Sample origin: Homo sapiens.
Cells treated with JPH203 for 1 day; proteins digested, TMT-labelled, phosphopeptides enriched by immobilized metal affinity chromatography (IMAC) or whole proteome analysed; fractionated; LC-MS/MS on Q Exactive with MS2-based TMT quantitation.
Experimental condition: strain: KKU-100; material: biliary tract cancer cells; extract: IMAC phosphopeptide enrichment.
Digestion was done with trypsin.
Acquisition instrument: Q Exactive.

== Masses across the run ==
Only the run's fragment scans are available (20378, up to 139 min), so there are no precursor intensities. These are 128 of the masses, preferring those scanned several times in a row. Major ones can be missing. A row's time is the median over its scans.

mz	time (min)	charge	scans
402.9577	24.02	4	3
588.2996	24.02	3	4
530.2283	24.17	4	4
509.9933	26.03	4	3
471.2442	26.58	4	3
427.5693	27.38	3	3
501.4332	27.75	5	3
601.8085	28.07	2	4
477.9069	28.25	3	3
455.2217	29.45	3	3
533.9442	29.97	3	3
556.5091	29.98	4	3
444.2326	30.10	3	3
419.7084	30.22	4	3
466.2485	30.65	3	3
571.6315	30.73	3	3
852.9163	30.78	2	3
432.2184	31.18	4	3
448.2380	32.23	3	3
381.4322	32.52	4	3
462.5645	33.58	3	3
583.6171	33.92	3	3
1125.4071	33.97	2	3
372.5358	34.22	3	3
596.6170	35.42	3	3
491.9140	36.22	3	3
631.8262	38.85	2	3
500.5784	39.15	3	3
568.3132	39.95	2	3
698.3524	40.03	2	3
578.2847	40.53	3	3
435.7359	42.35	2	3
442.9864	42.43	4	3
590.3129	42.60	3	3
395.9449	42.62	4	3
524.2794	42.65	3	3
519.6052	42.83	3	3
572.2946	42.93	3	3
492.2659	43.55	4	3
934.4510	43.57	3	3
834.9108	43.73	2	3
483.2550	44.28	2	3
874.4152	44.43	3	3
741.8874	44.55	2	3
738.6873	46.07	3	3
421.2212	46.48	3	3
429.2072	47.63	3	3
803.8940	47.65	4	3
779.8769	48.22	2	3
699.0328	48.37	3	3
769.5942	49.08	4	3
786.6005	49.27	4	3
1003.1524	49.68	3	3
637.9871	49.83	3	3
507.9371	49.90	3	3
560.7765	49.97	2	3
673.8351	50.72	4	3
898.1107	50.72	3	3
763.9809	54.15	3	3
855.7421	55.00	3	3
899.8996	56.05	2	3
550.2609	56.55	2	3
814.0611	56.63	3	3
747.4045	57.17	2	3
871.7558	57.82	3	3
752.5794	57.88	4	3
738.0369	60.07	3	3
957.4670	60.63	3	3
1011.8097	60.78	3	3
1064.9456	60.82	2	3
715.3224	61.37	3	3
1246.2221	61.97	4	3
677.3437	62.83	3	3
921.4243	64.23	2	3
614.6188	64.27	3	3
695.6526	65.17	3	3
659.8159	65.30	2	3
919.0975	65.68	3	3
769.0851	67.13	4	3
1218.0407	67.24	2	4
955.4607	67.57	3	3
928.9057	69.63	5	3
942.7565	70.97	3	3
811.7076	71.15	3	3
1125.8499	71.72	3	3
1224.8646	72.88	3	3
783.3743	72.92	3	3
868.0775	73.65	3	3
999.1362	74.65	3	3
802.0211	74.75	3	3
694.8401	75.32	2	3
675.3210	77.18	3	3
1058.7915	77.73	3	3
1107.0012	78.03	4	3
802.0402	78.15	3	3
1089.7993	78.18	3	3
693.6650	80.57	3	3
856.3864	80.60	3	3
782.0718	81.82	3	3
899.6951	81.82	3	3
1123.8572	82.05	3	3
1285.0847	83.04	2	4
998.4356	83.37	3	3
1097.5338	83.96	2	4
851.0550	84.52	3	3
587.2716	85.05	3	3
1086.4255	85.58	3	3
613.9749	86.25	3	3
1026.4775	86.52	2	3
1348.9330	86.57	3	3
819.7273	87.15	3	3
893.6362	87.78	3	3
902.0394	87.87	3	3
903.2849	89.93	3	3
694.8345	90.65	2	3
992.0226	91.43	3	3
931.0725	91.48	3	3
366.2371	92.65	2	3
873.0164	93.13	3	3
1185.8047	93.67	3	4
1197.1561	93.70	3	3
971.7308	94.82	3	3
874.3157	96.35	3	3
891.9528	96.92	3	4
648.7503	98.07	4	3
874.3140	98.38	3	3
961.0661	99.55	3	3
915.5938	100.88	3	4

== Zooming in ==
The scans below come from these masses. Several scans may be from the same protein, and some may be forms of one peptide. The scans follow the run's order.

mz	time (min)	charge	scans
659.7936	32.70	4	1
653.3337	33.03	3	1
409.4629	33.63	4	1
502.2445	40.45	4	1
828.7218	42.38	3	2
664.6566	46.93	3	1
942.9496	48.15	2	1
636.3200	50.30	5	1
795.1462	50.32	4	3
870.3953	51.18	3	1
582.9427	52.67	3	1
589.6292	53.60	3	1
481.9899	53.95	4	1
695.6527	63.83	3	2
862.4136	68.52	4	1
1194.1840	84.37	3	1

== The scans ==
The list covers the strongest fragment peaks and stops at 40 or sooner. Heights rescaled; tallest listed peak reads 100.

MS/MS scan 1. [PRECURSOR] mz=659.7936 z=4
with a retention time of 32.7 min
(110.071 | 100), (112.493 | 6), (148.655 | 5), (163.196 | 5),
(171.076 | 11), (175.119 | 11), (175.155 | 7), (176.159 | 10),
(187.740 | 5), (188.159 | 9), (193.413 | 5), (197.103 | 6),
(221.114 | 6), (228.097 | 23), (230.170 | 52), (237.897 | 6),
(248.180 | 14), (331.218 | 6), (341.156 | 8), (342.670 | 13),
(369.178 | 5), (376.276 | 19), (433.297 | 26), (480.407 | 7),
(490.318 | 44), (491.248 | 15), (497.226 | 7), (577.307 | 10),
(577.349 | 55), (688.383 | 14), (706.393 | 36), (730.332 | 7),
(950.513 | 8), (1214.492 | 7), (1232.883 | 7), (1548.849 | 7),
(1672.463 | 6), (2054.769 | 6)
Top hit: [TMT6plex]-TC[Carbamidomethyl]S[Phospho]SM[Oxidation]TSHGSSHTSGVESGGK[TMT6plex] as its M+1 isotope (20%); else [TMT6plex]-TC[Carbamidomethyl]SS[Phospho]M[Oxidation]TSHGSSHTSGVESGGK[TMT6plex] as its M+1 isotope (20%); else [TMT6plex]-TC[Carbamidomethyl]SSM[Oxidation]TS[Phospho]HGSSHTSGVESGGK[TMT6plex] as its M+1 isotope (10%); else [TMT6plex]-TC[Carbamidomethyl]SSM[Oxidation]TSHGSS[Phospho]HTSGVESGGK[TMT6plex] as its M+1 isotope (10%)
Positional isomers that this scan does not fully resolve.
From: FERM domain-containing protein 6 (FRMD6, Q96NE9), if the peptide is right
Peak labels, assuming the first: immonium H (110.07), y4 (577.35), intact tag (230.17), y3 (490.32), y5 (706.39), y2 (433.30), y1 (376.28), b2 (491.25), y5-H2O (688.38), b1 (331.22)

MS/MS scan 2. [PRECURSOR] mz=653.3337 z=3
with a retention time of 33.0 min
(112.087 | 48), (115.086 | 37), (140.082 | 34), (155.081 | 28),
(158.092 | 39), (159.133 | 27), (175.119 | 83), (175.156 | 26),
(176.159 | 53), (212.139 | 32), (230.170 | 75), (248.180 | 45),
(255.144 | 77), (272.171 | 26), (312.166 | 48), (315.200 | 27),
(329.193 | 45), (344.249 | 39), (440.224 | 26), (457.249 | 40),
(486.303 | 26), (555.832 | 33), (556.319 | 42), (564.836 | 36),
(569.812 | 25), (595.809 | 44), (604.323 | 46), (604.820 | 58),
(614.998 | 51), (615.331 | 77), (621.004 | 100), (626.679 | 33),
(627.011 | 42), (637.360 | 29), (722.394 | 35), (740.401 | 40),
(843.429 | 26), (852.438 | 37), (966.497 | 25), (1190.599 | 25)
Top hit: [TMT6plex]-RERPS[Phospho]GPESPVQGPR (60%); else [TMT6plex]-RERPSGPES[Phospho]PVQGPR (40%)
Positional isomers that this scan does not fully resolve.
From: Histone-lysine N-methyltransferase 2B (KMT2B, Q9UMN6)
Peak labels, assuming the first: y1 (175.12), y2-NH3 (255.14), intact tag (230.17), b9-H3PO4++ isotope (604.82), immonium R-NH3 (112.09), y3-NH3 (312.17), b9-H3PO4++ (604.32), y3 (329.19), y5 (556.32), y4 (457.25), y7 (740.40), y1-NH3 (158.09), y7-H2O (722.39), y4-NH3 (440.22), y2 (272.17), y9 (966.50)

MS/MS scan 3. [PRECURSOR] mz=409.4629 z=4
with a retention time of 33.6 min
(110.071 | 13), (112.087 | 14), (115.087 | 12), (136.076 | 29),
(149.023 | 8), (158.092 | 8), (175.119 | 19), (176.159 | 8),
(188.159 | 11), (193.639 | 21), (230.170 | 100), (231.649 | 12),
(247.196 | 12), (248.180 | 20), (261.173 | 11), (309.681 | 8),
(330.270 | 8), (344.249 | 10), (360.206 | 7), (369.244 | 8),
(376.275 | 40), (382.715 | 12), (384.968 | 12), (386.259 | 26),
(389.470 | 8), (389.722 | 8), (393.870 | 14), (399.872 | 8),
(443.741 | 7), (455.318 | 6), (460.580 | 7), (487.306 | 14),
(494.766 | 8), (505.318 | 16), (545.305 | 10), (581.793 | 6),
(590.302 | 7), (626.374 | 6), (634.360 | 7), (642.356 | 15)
Top hit: [TMT6plex]-RYS[Phospho]EREEK[TMT6plex] (95%)
From: F-box only protein 38 (FBXO38, Q6PIJ6)
Peak labels: intact tag (230.17), y1 (376.28), immonium Y (136.08), b1++ (193.64), y2 (505.32), immonium R-NH3 (112.09), y2-H2O (487.31), precursor-H3PO4++++ (384.97), b3-H3PO4++ (309.68), y6-H3PO4++ (494.77), y3 (634.36)

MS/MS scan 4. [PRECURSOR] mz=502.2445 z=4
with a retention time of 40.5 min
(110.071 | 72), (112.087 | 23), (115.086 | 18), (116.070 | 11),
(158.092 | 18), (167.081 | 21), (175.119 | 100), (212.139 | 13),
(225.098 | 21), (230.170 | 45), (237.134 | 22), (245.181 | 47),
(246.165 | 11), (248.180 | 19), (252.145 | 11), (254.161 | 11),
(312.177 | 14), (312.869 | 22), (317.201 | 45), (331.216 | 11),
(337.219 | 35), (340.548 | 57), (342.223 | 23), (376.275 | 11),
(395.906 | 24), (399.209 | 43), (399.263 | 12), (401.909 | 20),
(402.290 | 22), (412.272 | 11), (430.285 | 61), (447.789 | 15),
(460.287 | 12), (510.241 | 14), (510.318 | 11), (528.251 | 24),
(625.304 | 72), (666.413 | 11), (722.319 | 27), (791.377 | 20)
Top hit: none found

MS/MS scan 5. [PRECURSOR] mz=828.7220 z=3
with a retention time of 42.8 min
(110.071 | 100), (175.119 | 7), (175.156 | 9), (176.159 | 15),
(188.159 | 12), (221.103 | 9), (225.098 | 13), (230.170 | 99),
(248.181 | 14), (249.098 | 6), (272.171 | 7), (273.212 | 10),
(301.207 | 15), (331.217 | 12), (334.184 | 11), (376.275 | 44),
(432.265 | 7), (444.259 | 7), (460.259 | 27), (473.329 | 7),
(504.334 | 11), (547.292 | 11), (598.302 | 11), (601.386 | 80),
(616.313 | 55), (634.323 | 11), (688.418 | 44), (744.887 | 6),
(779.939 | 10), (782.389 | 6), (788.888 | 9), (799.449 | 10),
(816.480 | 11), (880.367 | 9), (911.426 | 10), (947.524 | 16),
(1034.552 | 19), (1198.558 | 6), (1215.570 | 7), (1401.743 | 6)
Top hit: [TMT6plex]-TESS[Phospho]PSEASQHSMQSPQK[TMT6plex] (45%); else [TMT6plex]-TESSPS[Phospho]EASQHSMQSPQK[TMT6plex] (40%); else [TMT6plex]-TESSPSEAS[Phospho]QHSMQSPQK[TMT6plex] (10%)
Positional isomers that this scan does not fully resolve.
From: Sex comb on midleg-like protein 2 (SCML2, Q9UQR0)
Peak labels, assuming the first: immonium H (110.07), intact tag (230.17), y3 (601.39), b4-H3PO4 (616.31), y1 (376.28), y4 (688.42), b2 (460.26), y7 (1034.55), y6 (947.52), HS internal (225.10), b1 (331.22), b3 (547.29), y2 (504.33), y5 (816.48), y5-NH3 (799.45), b6-H2O (880.37), b10-H3PO4 (1215.57), a2 (432.27)

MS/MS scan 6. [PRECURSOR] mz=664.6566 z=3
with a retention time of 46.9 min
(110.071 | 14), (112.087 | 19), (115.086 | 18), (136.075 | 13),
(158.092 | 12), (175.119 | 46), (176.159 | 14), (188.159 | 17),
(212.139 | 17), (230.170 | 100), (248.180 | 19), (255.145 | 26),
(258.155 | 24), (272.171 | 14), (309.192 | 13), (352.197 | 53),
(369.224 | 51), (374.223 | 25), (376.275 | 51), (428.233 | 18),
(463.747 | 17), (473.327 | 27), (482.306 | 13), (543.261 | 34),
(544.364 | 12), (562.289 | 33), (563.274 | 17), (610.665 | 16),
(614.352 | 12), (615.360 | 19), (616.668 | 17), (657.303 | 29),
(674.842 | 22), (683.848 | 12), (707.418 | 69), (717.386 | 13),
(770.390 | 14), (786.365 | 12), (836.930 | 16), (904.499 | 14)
Top hit: [TMT6plex]-M[Oxidation]DDNLRQS[Phospho]PQLPPR (90%)
From: Metaxin-3 (MTX3, Q5HYI7)
Peak labels: intact tag (230.17), y6 (707.42), y3-NH3 (352.20), y3 (369.22), y1 (175.12), b3-CH4SO (543.26), b4-CH4SO (657.30), y2-NH3 (255.15), immonium R-NH3 (112.09), b2-CH4SO (428.23), b5-CH4SO (770.39), y8-H3PO4 (904.50), y2 (272.17), y4 (482.31), y1-NH3 (158.09)

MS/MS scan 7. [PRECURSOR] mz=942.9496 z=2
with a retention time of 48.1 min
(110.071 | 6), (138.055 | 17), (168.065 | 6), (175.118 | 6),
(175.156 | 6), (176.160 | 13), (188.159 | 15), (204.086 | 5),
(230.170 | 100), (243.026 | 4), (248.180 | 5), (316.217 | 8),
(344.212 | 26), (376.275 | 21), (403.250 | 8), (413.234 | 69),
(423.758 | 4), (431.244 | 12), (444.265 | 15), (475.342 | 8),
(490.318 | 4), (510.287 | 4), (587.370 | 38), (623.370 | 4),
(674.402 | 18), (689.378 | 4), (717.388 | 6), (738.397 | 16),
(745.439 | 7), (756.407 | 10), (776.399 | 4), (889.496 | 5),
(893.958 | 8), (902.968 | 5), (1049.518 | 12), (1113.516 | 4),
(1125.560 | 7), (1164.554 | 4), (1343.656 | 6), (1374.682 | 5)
Top hit: [TMT6plex]-NS[Phospho]PLDC[Carbamidomethyl]GSASPNK[TMT6plex] (99%)
From: Ankyrin repeat domain-containing protein 17 (ANKRD17, O75179)
Peak labels: intact tag (230.17), b2-H3PO4 (413.23), y3 (587.37), b1 (344.21), y1 (376.28), y4 (674.40), b5-H3PO4 (738.40), y8 (1049.52), precursor-H3PO4++ (893.96), a1 (316.22), y5 (745.44), y11 (1374.68), y7 (889.50), y2 (490.32), y9 (1164.55), b9-H3PO4 (1113.52), b3-H3PO4 (510.29), b4-H3PO4 (623.37)

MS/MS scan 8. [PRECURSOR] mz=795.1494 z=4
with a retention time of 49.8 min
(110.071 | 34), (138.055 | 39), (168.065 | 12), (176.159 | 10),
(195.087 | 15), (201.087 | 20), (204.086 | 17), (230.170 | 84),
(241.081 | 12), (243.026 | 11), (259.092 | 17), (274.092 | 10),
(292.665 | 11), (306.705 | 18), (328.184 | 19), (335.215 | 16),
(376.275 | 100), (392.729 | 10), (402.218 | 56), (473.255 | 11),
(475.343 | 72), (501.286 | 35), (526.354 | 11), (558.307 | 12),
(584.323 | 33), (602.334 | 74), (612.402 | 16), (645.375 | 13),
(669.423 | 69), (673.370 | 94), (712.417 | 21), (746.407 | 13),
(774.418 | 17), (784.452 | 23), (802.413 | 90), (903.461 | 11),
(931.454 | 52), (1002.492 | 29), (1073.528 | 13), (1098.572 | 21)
Top hit: [TMT6plex]-GDVTAEEAAGAS[Phospho]PAK[TMT6plex]ANGQEN[Deamidated]GHVK[TMT6plex] as its M+1 isotope (90%)
From: MARCKS-related protein (MARCKSL1, P49006)
Peak labels: y1 (376.28), b5 (673.37), b6 (802.41), intact tag (230.17), b4 (602.33), y2 (475.34), y4 (669.42), b2 (402.22), b7 (931.45), b3 (501.29), immonium H (110.07), b4-H2O (584.32), b8 (1002.49), y5 (784.45), y8 (1098.57), AE internal (201.09), y3++ (306.71), a6 (774.42), EE internal (259.09), y4++ (335.22), y3 (612.40), GH internal (195.09), b9 (1073.53), a5 (645.38), EE-H2O internal (241.08), a7 (903.46), PAK[TMT6plex] internal (526.35), y5++ (392.73)

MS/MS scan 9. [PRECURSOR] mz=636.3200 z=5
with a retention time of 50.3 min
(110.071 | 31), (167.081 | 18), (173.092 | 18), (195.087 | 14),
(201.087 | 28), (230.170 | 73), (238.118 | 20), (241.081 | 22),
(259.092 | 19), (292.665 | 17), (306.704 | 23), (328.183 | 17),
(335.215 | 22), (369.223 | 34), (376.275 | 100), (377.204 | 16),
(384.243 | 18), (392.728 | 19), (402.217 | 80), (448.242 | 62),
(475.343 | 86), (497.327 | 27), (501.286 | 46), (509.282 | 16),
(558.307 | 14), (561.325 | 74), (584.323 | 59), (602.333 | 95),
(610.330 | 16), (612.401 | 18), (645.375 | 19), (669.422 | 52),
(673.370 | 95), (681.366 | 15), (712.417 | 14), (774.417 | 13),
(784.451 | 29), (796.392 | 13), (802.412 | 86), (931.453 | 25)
Top hit: [TMT6plex]-GDVTAEEAAGAS[Phospho]PAK[TMT6plex]ANGQEN[Deamidated]GHVK[TMT6plex] as its M+1 isotope (90%)
From: MARCKS-related protein (MARCKSL1, P49006)
Peak labels: y1 (376.28), b4 (602.33), b5 (673.37), y2 (475.34), b6 (802.41), b2 (402.22), intact tag (230.17), y6-H2O++ (448.24), b4-H2O (584.32), y4 (669.42), b3 (501.29), immonium H (110.07), y5 (784.45), AE internal (201.09), b7 (931.45), y3++ (306.70), y4++ (335.22), EE-H2O internal (241.08), EE internal (259.09), a5 (645.38), y5++ (392.73), y3 (612.40), TA internal (173.09), GH internal (195.09), a6 (774.42)

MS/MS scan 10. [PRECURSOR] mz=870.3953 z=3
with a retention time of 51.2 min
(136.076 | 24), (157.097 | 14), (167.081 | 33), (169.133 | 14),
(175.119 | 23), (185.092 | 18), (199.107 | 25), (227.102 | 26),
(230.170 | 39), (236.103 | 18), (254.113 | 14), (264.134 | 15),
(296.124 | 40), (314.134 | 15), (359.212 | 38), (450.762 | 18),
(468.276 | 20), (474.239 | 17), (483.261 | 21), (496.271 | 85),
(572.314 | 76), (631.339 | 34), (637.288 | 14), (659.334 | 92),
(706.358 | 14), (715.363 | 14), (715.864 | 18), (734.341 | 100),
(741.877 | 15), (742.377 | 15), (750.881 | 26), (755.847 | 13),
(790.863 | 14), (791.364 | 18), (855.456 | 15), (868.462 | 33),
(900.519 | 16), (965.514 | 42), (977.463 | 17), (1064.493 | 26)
Top hit: [TMT6plex]-EHYPVSS[Phospho]PSSPS[Phospho]PPAQPGGVSR (35%); else [TMT6plex]-EHYPVSSPSS[Phospho]PS[Phospho]PPAQPGGVSR (15%); else [TMT6plex]-EHYPVSS[Phospho]PSS[Phospho]PSPPAQPGGVSR (15%); else [TMT6plex]-EHYPVS[Phospho]SPSSPS[Phospho]PPAQPGGVSR (10%)
Positional isomers that this scan does not fully resolve.
From: Ankyrin repeat domain-containing protein 17 (ANKRD17, O75179), if the peptide is right
Peak labels, assuming the first: b3 (659.33), b2 (496.27), y6 (572.31), y10 (965.51), intact tag (230.17), b1 (359.21), a3 (631.34), y9 (868.46), PS-H2O internal (167.08), immonium Y (136.08), y1 (175.12), y10++ (483.26), a2 (468.28), PS internal (185.09), b5 (855.46), GV internal (157.10)

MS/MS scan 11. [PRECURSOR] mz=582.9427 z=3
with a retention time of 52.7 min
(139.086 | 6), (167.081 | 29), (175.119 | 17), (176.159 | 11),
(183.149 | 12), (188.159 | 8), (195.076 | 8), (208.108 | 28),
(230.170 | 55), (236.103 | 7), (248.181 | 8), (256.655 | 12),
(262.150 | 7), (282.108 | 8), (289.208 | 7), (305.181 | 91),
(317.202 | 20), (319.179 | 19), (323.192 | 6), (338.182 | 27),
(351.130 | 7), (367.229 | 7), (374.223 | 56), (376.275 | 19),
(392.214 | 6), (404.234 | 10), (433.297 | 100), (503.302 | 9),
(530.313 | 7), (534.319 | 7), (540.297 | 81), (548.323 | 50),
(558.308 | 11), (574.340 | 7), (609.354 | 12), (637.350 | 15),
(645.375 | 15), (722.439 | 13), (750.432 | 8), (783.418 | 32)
Top hit: [TMT6plex]-SGPSPLS[Phospho]S[Phospho]PN[Deamidated]GK[TMT6plex] (70%)
From: Ankyrin repeat domain-containing protein 17 (ANKRD17, O75179), if the peptide is right
Peak labels: y2 (433.30), b4-H2O (540.30), b2 (374.22), intact tag (230.17), y3 (548.32), b1 (317.20), y1 (376.28), y4 (645.38), b5-H2O (637.35), b4 (558.31), b6-H2O (750.43), y3-H2O (530.31), a1 (289.21), y4++ (323.19)

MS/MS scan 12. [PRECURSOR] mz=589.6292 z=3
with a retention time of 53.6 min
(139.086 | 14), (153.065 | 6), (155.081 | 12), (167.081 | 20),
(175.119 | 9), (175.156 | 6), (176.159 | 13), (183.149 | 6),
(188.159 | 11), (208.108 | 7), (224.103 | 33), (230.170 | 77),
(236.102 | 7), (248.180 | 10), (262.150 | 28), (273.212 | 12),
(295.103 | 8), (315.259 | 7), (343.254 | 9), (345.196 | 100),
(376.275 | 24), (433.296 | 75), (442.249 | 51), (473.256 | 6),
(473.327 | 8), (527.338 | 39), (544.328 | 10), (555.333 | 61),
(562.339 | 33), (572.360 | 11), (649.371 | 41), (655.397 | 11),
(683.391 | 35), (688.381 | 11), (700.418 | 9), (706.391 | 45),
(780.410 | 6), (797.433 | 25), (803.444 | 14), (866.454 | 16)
Top hit: [TMT6plex]-DPLQNS[Phospho]PGSEGK[TMT6plex] (99%)
From: Protein Jade-1 (JADE1, Q6IE81)
Peak labels: b1 (345.20), intact tag (230.17), y2 (433.30), b3 (555.33), b2 (442.25), y5 (706.39), y4 (649.37), a3 (527.34), b4 (683.39), y3 (562.34), b5 (797.43), y1 (376.28), b6-H3PO4 (866.45), y6 (803.44), PG internal (155.08), a4 (655.40), y5-H2O (688.38), y3-H2O (544.33), b5-NH3 (780.41)

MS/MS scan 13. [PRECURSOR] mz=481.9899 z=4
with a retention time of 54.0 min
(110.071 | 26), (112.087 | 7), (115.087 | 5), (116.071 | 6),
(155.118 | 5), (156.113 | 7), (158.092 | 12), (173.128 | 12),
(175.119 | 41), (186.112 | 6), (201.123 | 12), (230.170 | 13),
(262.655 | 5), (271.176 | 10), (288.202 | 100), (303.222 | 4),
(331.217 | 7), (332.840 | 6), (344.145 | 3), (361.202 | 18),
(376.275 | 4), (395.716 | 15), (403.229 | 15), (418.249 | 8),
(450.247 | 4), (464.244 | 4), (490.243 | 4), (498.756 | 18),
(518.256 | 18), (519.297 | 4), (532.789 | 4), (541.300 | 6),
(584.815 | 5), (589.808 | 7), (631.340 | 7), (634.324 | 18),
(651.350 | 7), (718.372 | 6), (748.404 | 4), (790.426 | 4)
Top hit: [TMT6plex]-TSTDRHS[Phospho]LSLDDIR (98%)
From: FERM domain-containing protein 6 (FRMD6, Q96NE9)
Peak labels: y2 (288.20), y1 (175.12), immonium H (110.07), b7-H3PO4++ (498.76), b4 (634.32), y4 (518.26), b5++ (395.72), y3 (403.23), intact tag (230.17), LS-CO internal (173.13), y1-NH3 (158.09), LS internal (201.12), y2-NH3 (271.18), b2 (418.25), immonium R-NH3 (112.09), b1 (331.22), y5 (631.34), y6 (718.37), b6++ (464.24), b3 (519.30), b5 (790.43), a1 (303.22), LDD internal (344.15)

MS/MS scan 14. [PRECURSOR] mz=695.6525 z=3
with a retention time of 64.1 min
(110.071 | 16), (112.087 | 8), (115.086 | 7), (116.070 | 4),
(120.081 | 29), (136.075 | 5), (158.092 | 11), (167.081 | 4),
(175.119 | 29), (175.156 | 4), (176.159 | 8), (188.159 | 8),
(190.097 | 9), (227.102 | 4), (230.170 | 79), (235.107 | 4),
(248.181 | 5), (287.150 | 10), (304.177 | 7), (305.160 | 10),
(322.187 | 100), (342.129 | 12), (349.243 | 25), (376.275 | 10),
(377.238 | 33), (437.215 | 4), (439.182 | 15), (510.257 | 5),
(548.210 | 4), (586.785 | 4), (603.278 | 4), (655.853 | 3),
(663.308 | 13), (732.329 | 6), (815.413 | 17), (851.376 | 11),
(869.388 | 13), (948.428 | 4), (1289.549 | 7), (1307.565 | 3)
Top hit: [TMT6plex]-FPPEDFRHS[Phospho]PEDFR (99%)
From: RNA-binding protein 12B (RBM12B, Q8IXT5)
Peak labels: y2 (322.19), intact tag (230.17), b1 (377.24), y1 (175.12), immonium F (120.08), a1 (349.24), b5 (815.41), immonium H (110.07), PPED internal (439.18), y5 (663.31), y7-H3PO4 (869.39), PED internal (342.13), y1-NH3 (158.09), y2-NH3 (305.16), immonium R-NH3 (112.09), y2-H2O (304.18), y6-H3PO4 (732.33), y3 (437.22), PE internal (227.10), y9-H3PO4++ (586.79)

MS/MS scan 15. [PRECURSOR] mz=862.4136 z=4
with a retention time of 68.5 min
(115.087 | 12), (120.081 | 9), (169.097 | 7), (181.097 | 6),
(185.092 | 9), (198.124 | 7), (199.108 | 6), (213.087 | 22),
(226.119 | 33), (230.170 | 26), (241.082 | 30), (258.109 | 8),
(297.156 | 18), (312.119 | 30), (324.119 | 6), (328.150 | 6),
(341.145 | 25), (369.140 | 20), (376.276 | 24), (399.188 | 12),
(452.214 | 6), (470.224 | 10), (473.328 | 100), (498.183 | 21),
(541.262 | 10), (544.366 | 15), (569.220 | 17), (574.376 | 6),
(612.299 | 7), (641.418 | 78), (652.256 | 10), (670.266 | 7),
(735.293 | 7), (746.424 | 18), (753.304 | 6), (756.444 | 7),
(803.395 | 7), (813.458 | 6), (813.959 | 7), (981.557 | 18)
Top hit: [Acetyl]-S[Phospho]EAGEATTTTTTTLPQAPTEAAAAAPQDPAPK[TMT6plex] (90%)
From: Y-box-binding protein 3 (YBX3, P16989)
Peak labels: y2 (473.33), y4 (641.42), PQ internal (226.12), b2-H3PO4 (241.08), b3-H3PO4 (312.12), intact tag (230.17), PQD internal (341.15), y1 (376.28), DP internal (213.09), b5-H3PO4 (498.18), b4-H3PO4 (369.14), y7 (981.56), PQA internal (297.16), b6-H3PO4 (569.22), y3 (544.37), APTE internal (399.19), PTEAA internal (470.22), PTEAAA internal (541.26), DP-CO internal (185.09), EAG internal (258.11), y5 (756.44), b7-H3PO4 (670.27), AP internal (169.10), PQ-CO internal (198.12), PTE internal (328.15), PT-H2O internal (181.10), PT internal (199.11)

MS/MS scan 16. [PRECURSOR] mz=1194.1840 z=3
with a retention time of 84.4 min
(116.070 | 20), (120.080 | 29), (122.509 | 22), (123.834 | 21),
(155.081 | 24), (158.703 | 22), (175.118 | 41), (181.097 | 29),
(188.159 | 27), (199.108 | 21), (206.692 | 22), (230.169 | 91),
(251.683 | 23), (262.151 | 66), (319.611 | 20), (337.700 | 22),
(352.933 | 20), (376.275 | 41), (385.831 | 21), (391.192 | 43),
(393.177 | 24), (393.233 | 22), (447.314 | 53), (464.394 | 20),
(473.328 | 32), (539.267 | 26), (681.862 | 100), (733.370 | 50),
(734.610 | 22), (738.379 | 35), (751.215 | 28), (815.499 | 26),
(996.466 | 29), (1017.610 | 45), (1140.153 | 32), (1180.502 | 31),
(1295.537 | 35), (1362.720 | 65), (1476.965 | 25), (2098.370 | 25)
Top hit: [TMT6plex]-RYGLLANTEDPTEM[Oxidation]AS[Phospho]LDS[Phospho]DEETVFESR (45%); else [TMT6plex]-RYGLLANTEDPT[Phospho]EM[Oxidation]ASLDS[Phospho]DEETVFESR (45%)
Positional isomers that this scan does not fully resolve.
From: Protein FAM174C (FAM174C, Q9BVV8)
Peak labels, assuming the first: b10++ (681.86), intact tag (230.17), y2 (262.15), b10 (1362.72), b7 (1017.61), y3 (391.19), y1 (175.12), y6 (738.38), y11-H3PO4 (1295.54), y10-H3PO4 (1180.50), PT-H2O internal (181.10), y8 (996.47), immonium F (120.08), b5-NH3 (815.50), PT internal (199.11)

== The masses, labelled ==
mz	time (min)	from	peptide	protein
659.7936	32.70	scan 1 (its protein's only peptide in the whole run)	[TMT6plex]-TC[Carbamidomethyl]S[Phospho]SM[Oxidation]TSHGSSHTSGVESGGK[TMT6plex] as its M+1 isotope (only a guess)	FRMD6, if the peptide is right (rests on one peptide)
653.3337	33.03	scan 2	[TMT6plex]-RERPS[Phospho]GPESPVQGPR (site uncertain)	KMT2B
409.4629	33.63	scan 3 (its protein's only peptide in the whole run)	[TMT6plex]-RYS[Phospho]EREEK[TMT6plex]	FBXO38 (rests on one peptide)
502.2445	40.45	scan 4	not assigned	-
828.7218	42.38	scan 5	[TMT6plex]-TESS[Phospho]PSEASQHSMQSPQK[TMT6plex] (site uncertain)	SCML2
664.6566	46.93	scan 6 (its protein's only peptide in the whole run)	[TMT6plex]-M[Oxidation]DDNLRQS[Phospho]PQLPPR	MTX3 (rests on one peptide)
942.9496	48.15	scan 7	[TMT6plex]-NS[Phospho]PLDC[Carbamidomethyl]GSASPNK[TMT6plex]	ANKRD17
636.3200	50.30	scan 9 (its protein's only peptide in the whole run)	[TMT6plex]-GDVTAEEAAGAS[Phospho]PAK[TMT6plex]ANGQEN[Deamidated]GHVK[TMT6plex] as its M+1 isotope	MARCKSL1 (rests on one peptide)
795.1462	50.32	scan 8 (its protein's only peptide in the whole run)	[TMT6plex]-GDVTAEEAAGAS[Phospho]PAK[TMT6plex]ANGQEN[Deamidated]GHVK[TMT6plex] as its M+1 isotope	MARCKSL1 (rests on one peptide)
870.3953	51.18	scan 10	[TMT6plex]-EHYPVSS[Phospho]PSSPS[Phospho]PPAQPGGVSR (only a guess)	ANKRD17, if the peptide is right
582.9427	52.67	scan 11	[TMT6plex]-SGPSPLS[Phospho]S[Phospho]PN[Deamidated]GK[TMT6plex] (uncertain)	ANKRD17, if the peptide is right
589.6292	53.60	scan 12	[TMT6plex]-DPLQNS[Phospho]PGSEGK[TMT6plex]	JADE1
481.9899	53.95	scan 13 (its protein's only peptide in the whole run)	[TMT6plex]-TSTDRHS[Phospho]LSLDDIR	FRMD6 (rests on one peptide)
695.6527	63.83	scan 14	[TMT6plex]-FPPEDFRHS[Phospho]PEDFR	RBM12B
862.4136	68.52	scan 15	[Acetyl]-S[Phospho]EAGEATTTTTTTLPQAPTEAAAAAPQDPAPK[TMT6plex]	YBX3
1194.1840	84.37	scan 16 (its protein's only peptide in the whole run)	[TMT6plex]-RYGLLANTEDPTEM[Oxidation]AS[Phospho]LDS[Phospho]DEETVFESR (site uncertain)	FAM174C (rests on one peptide)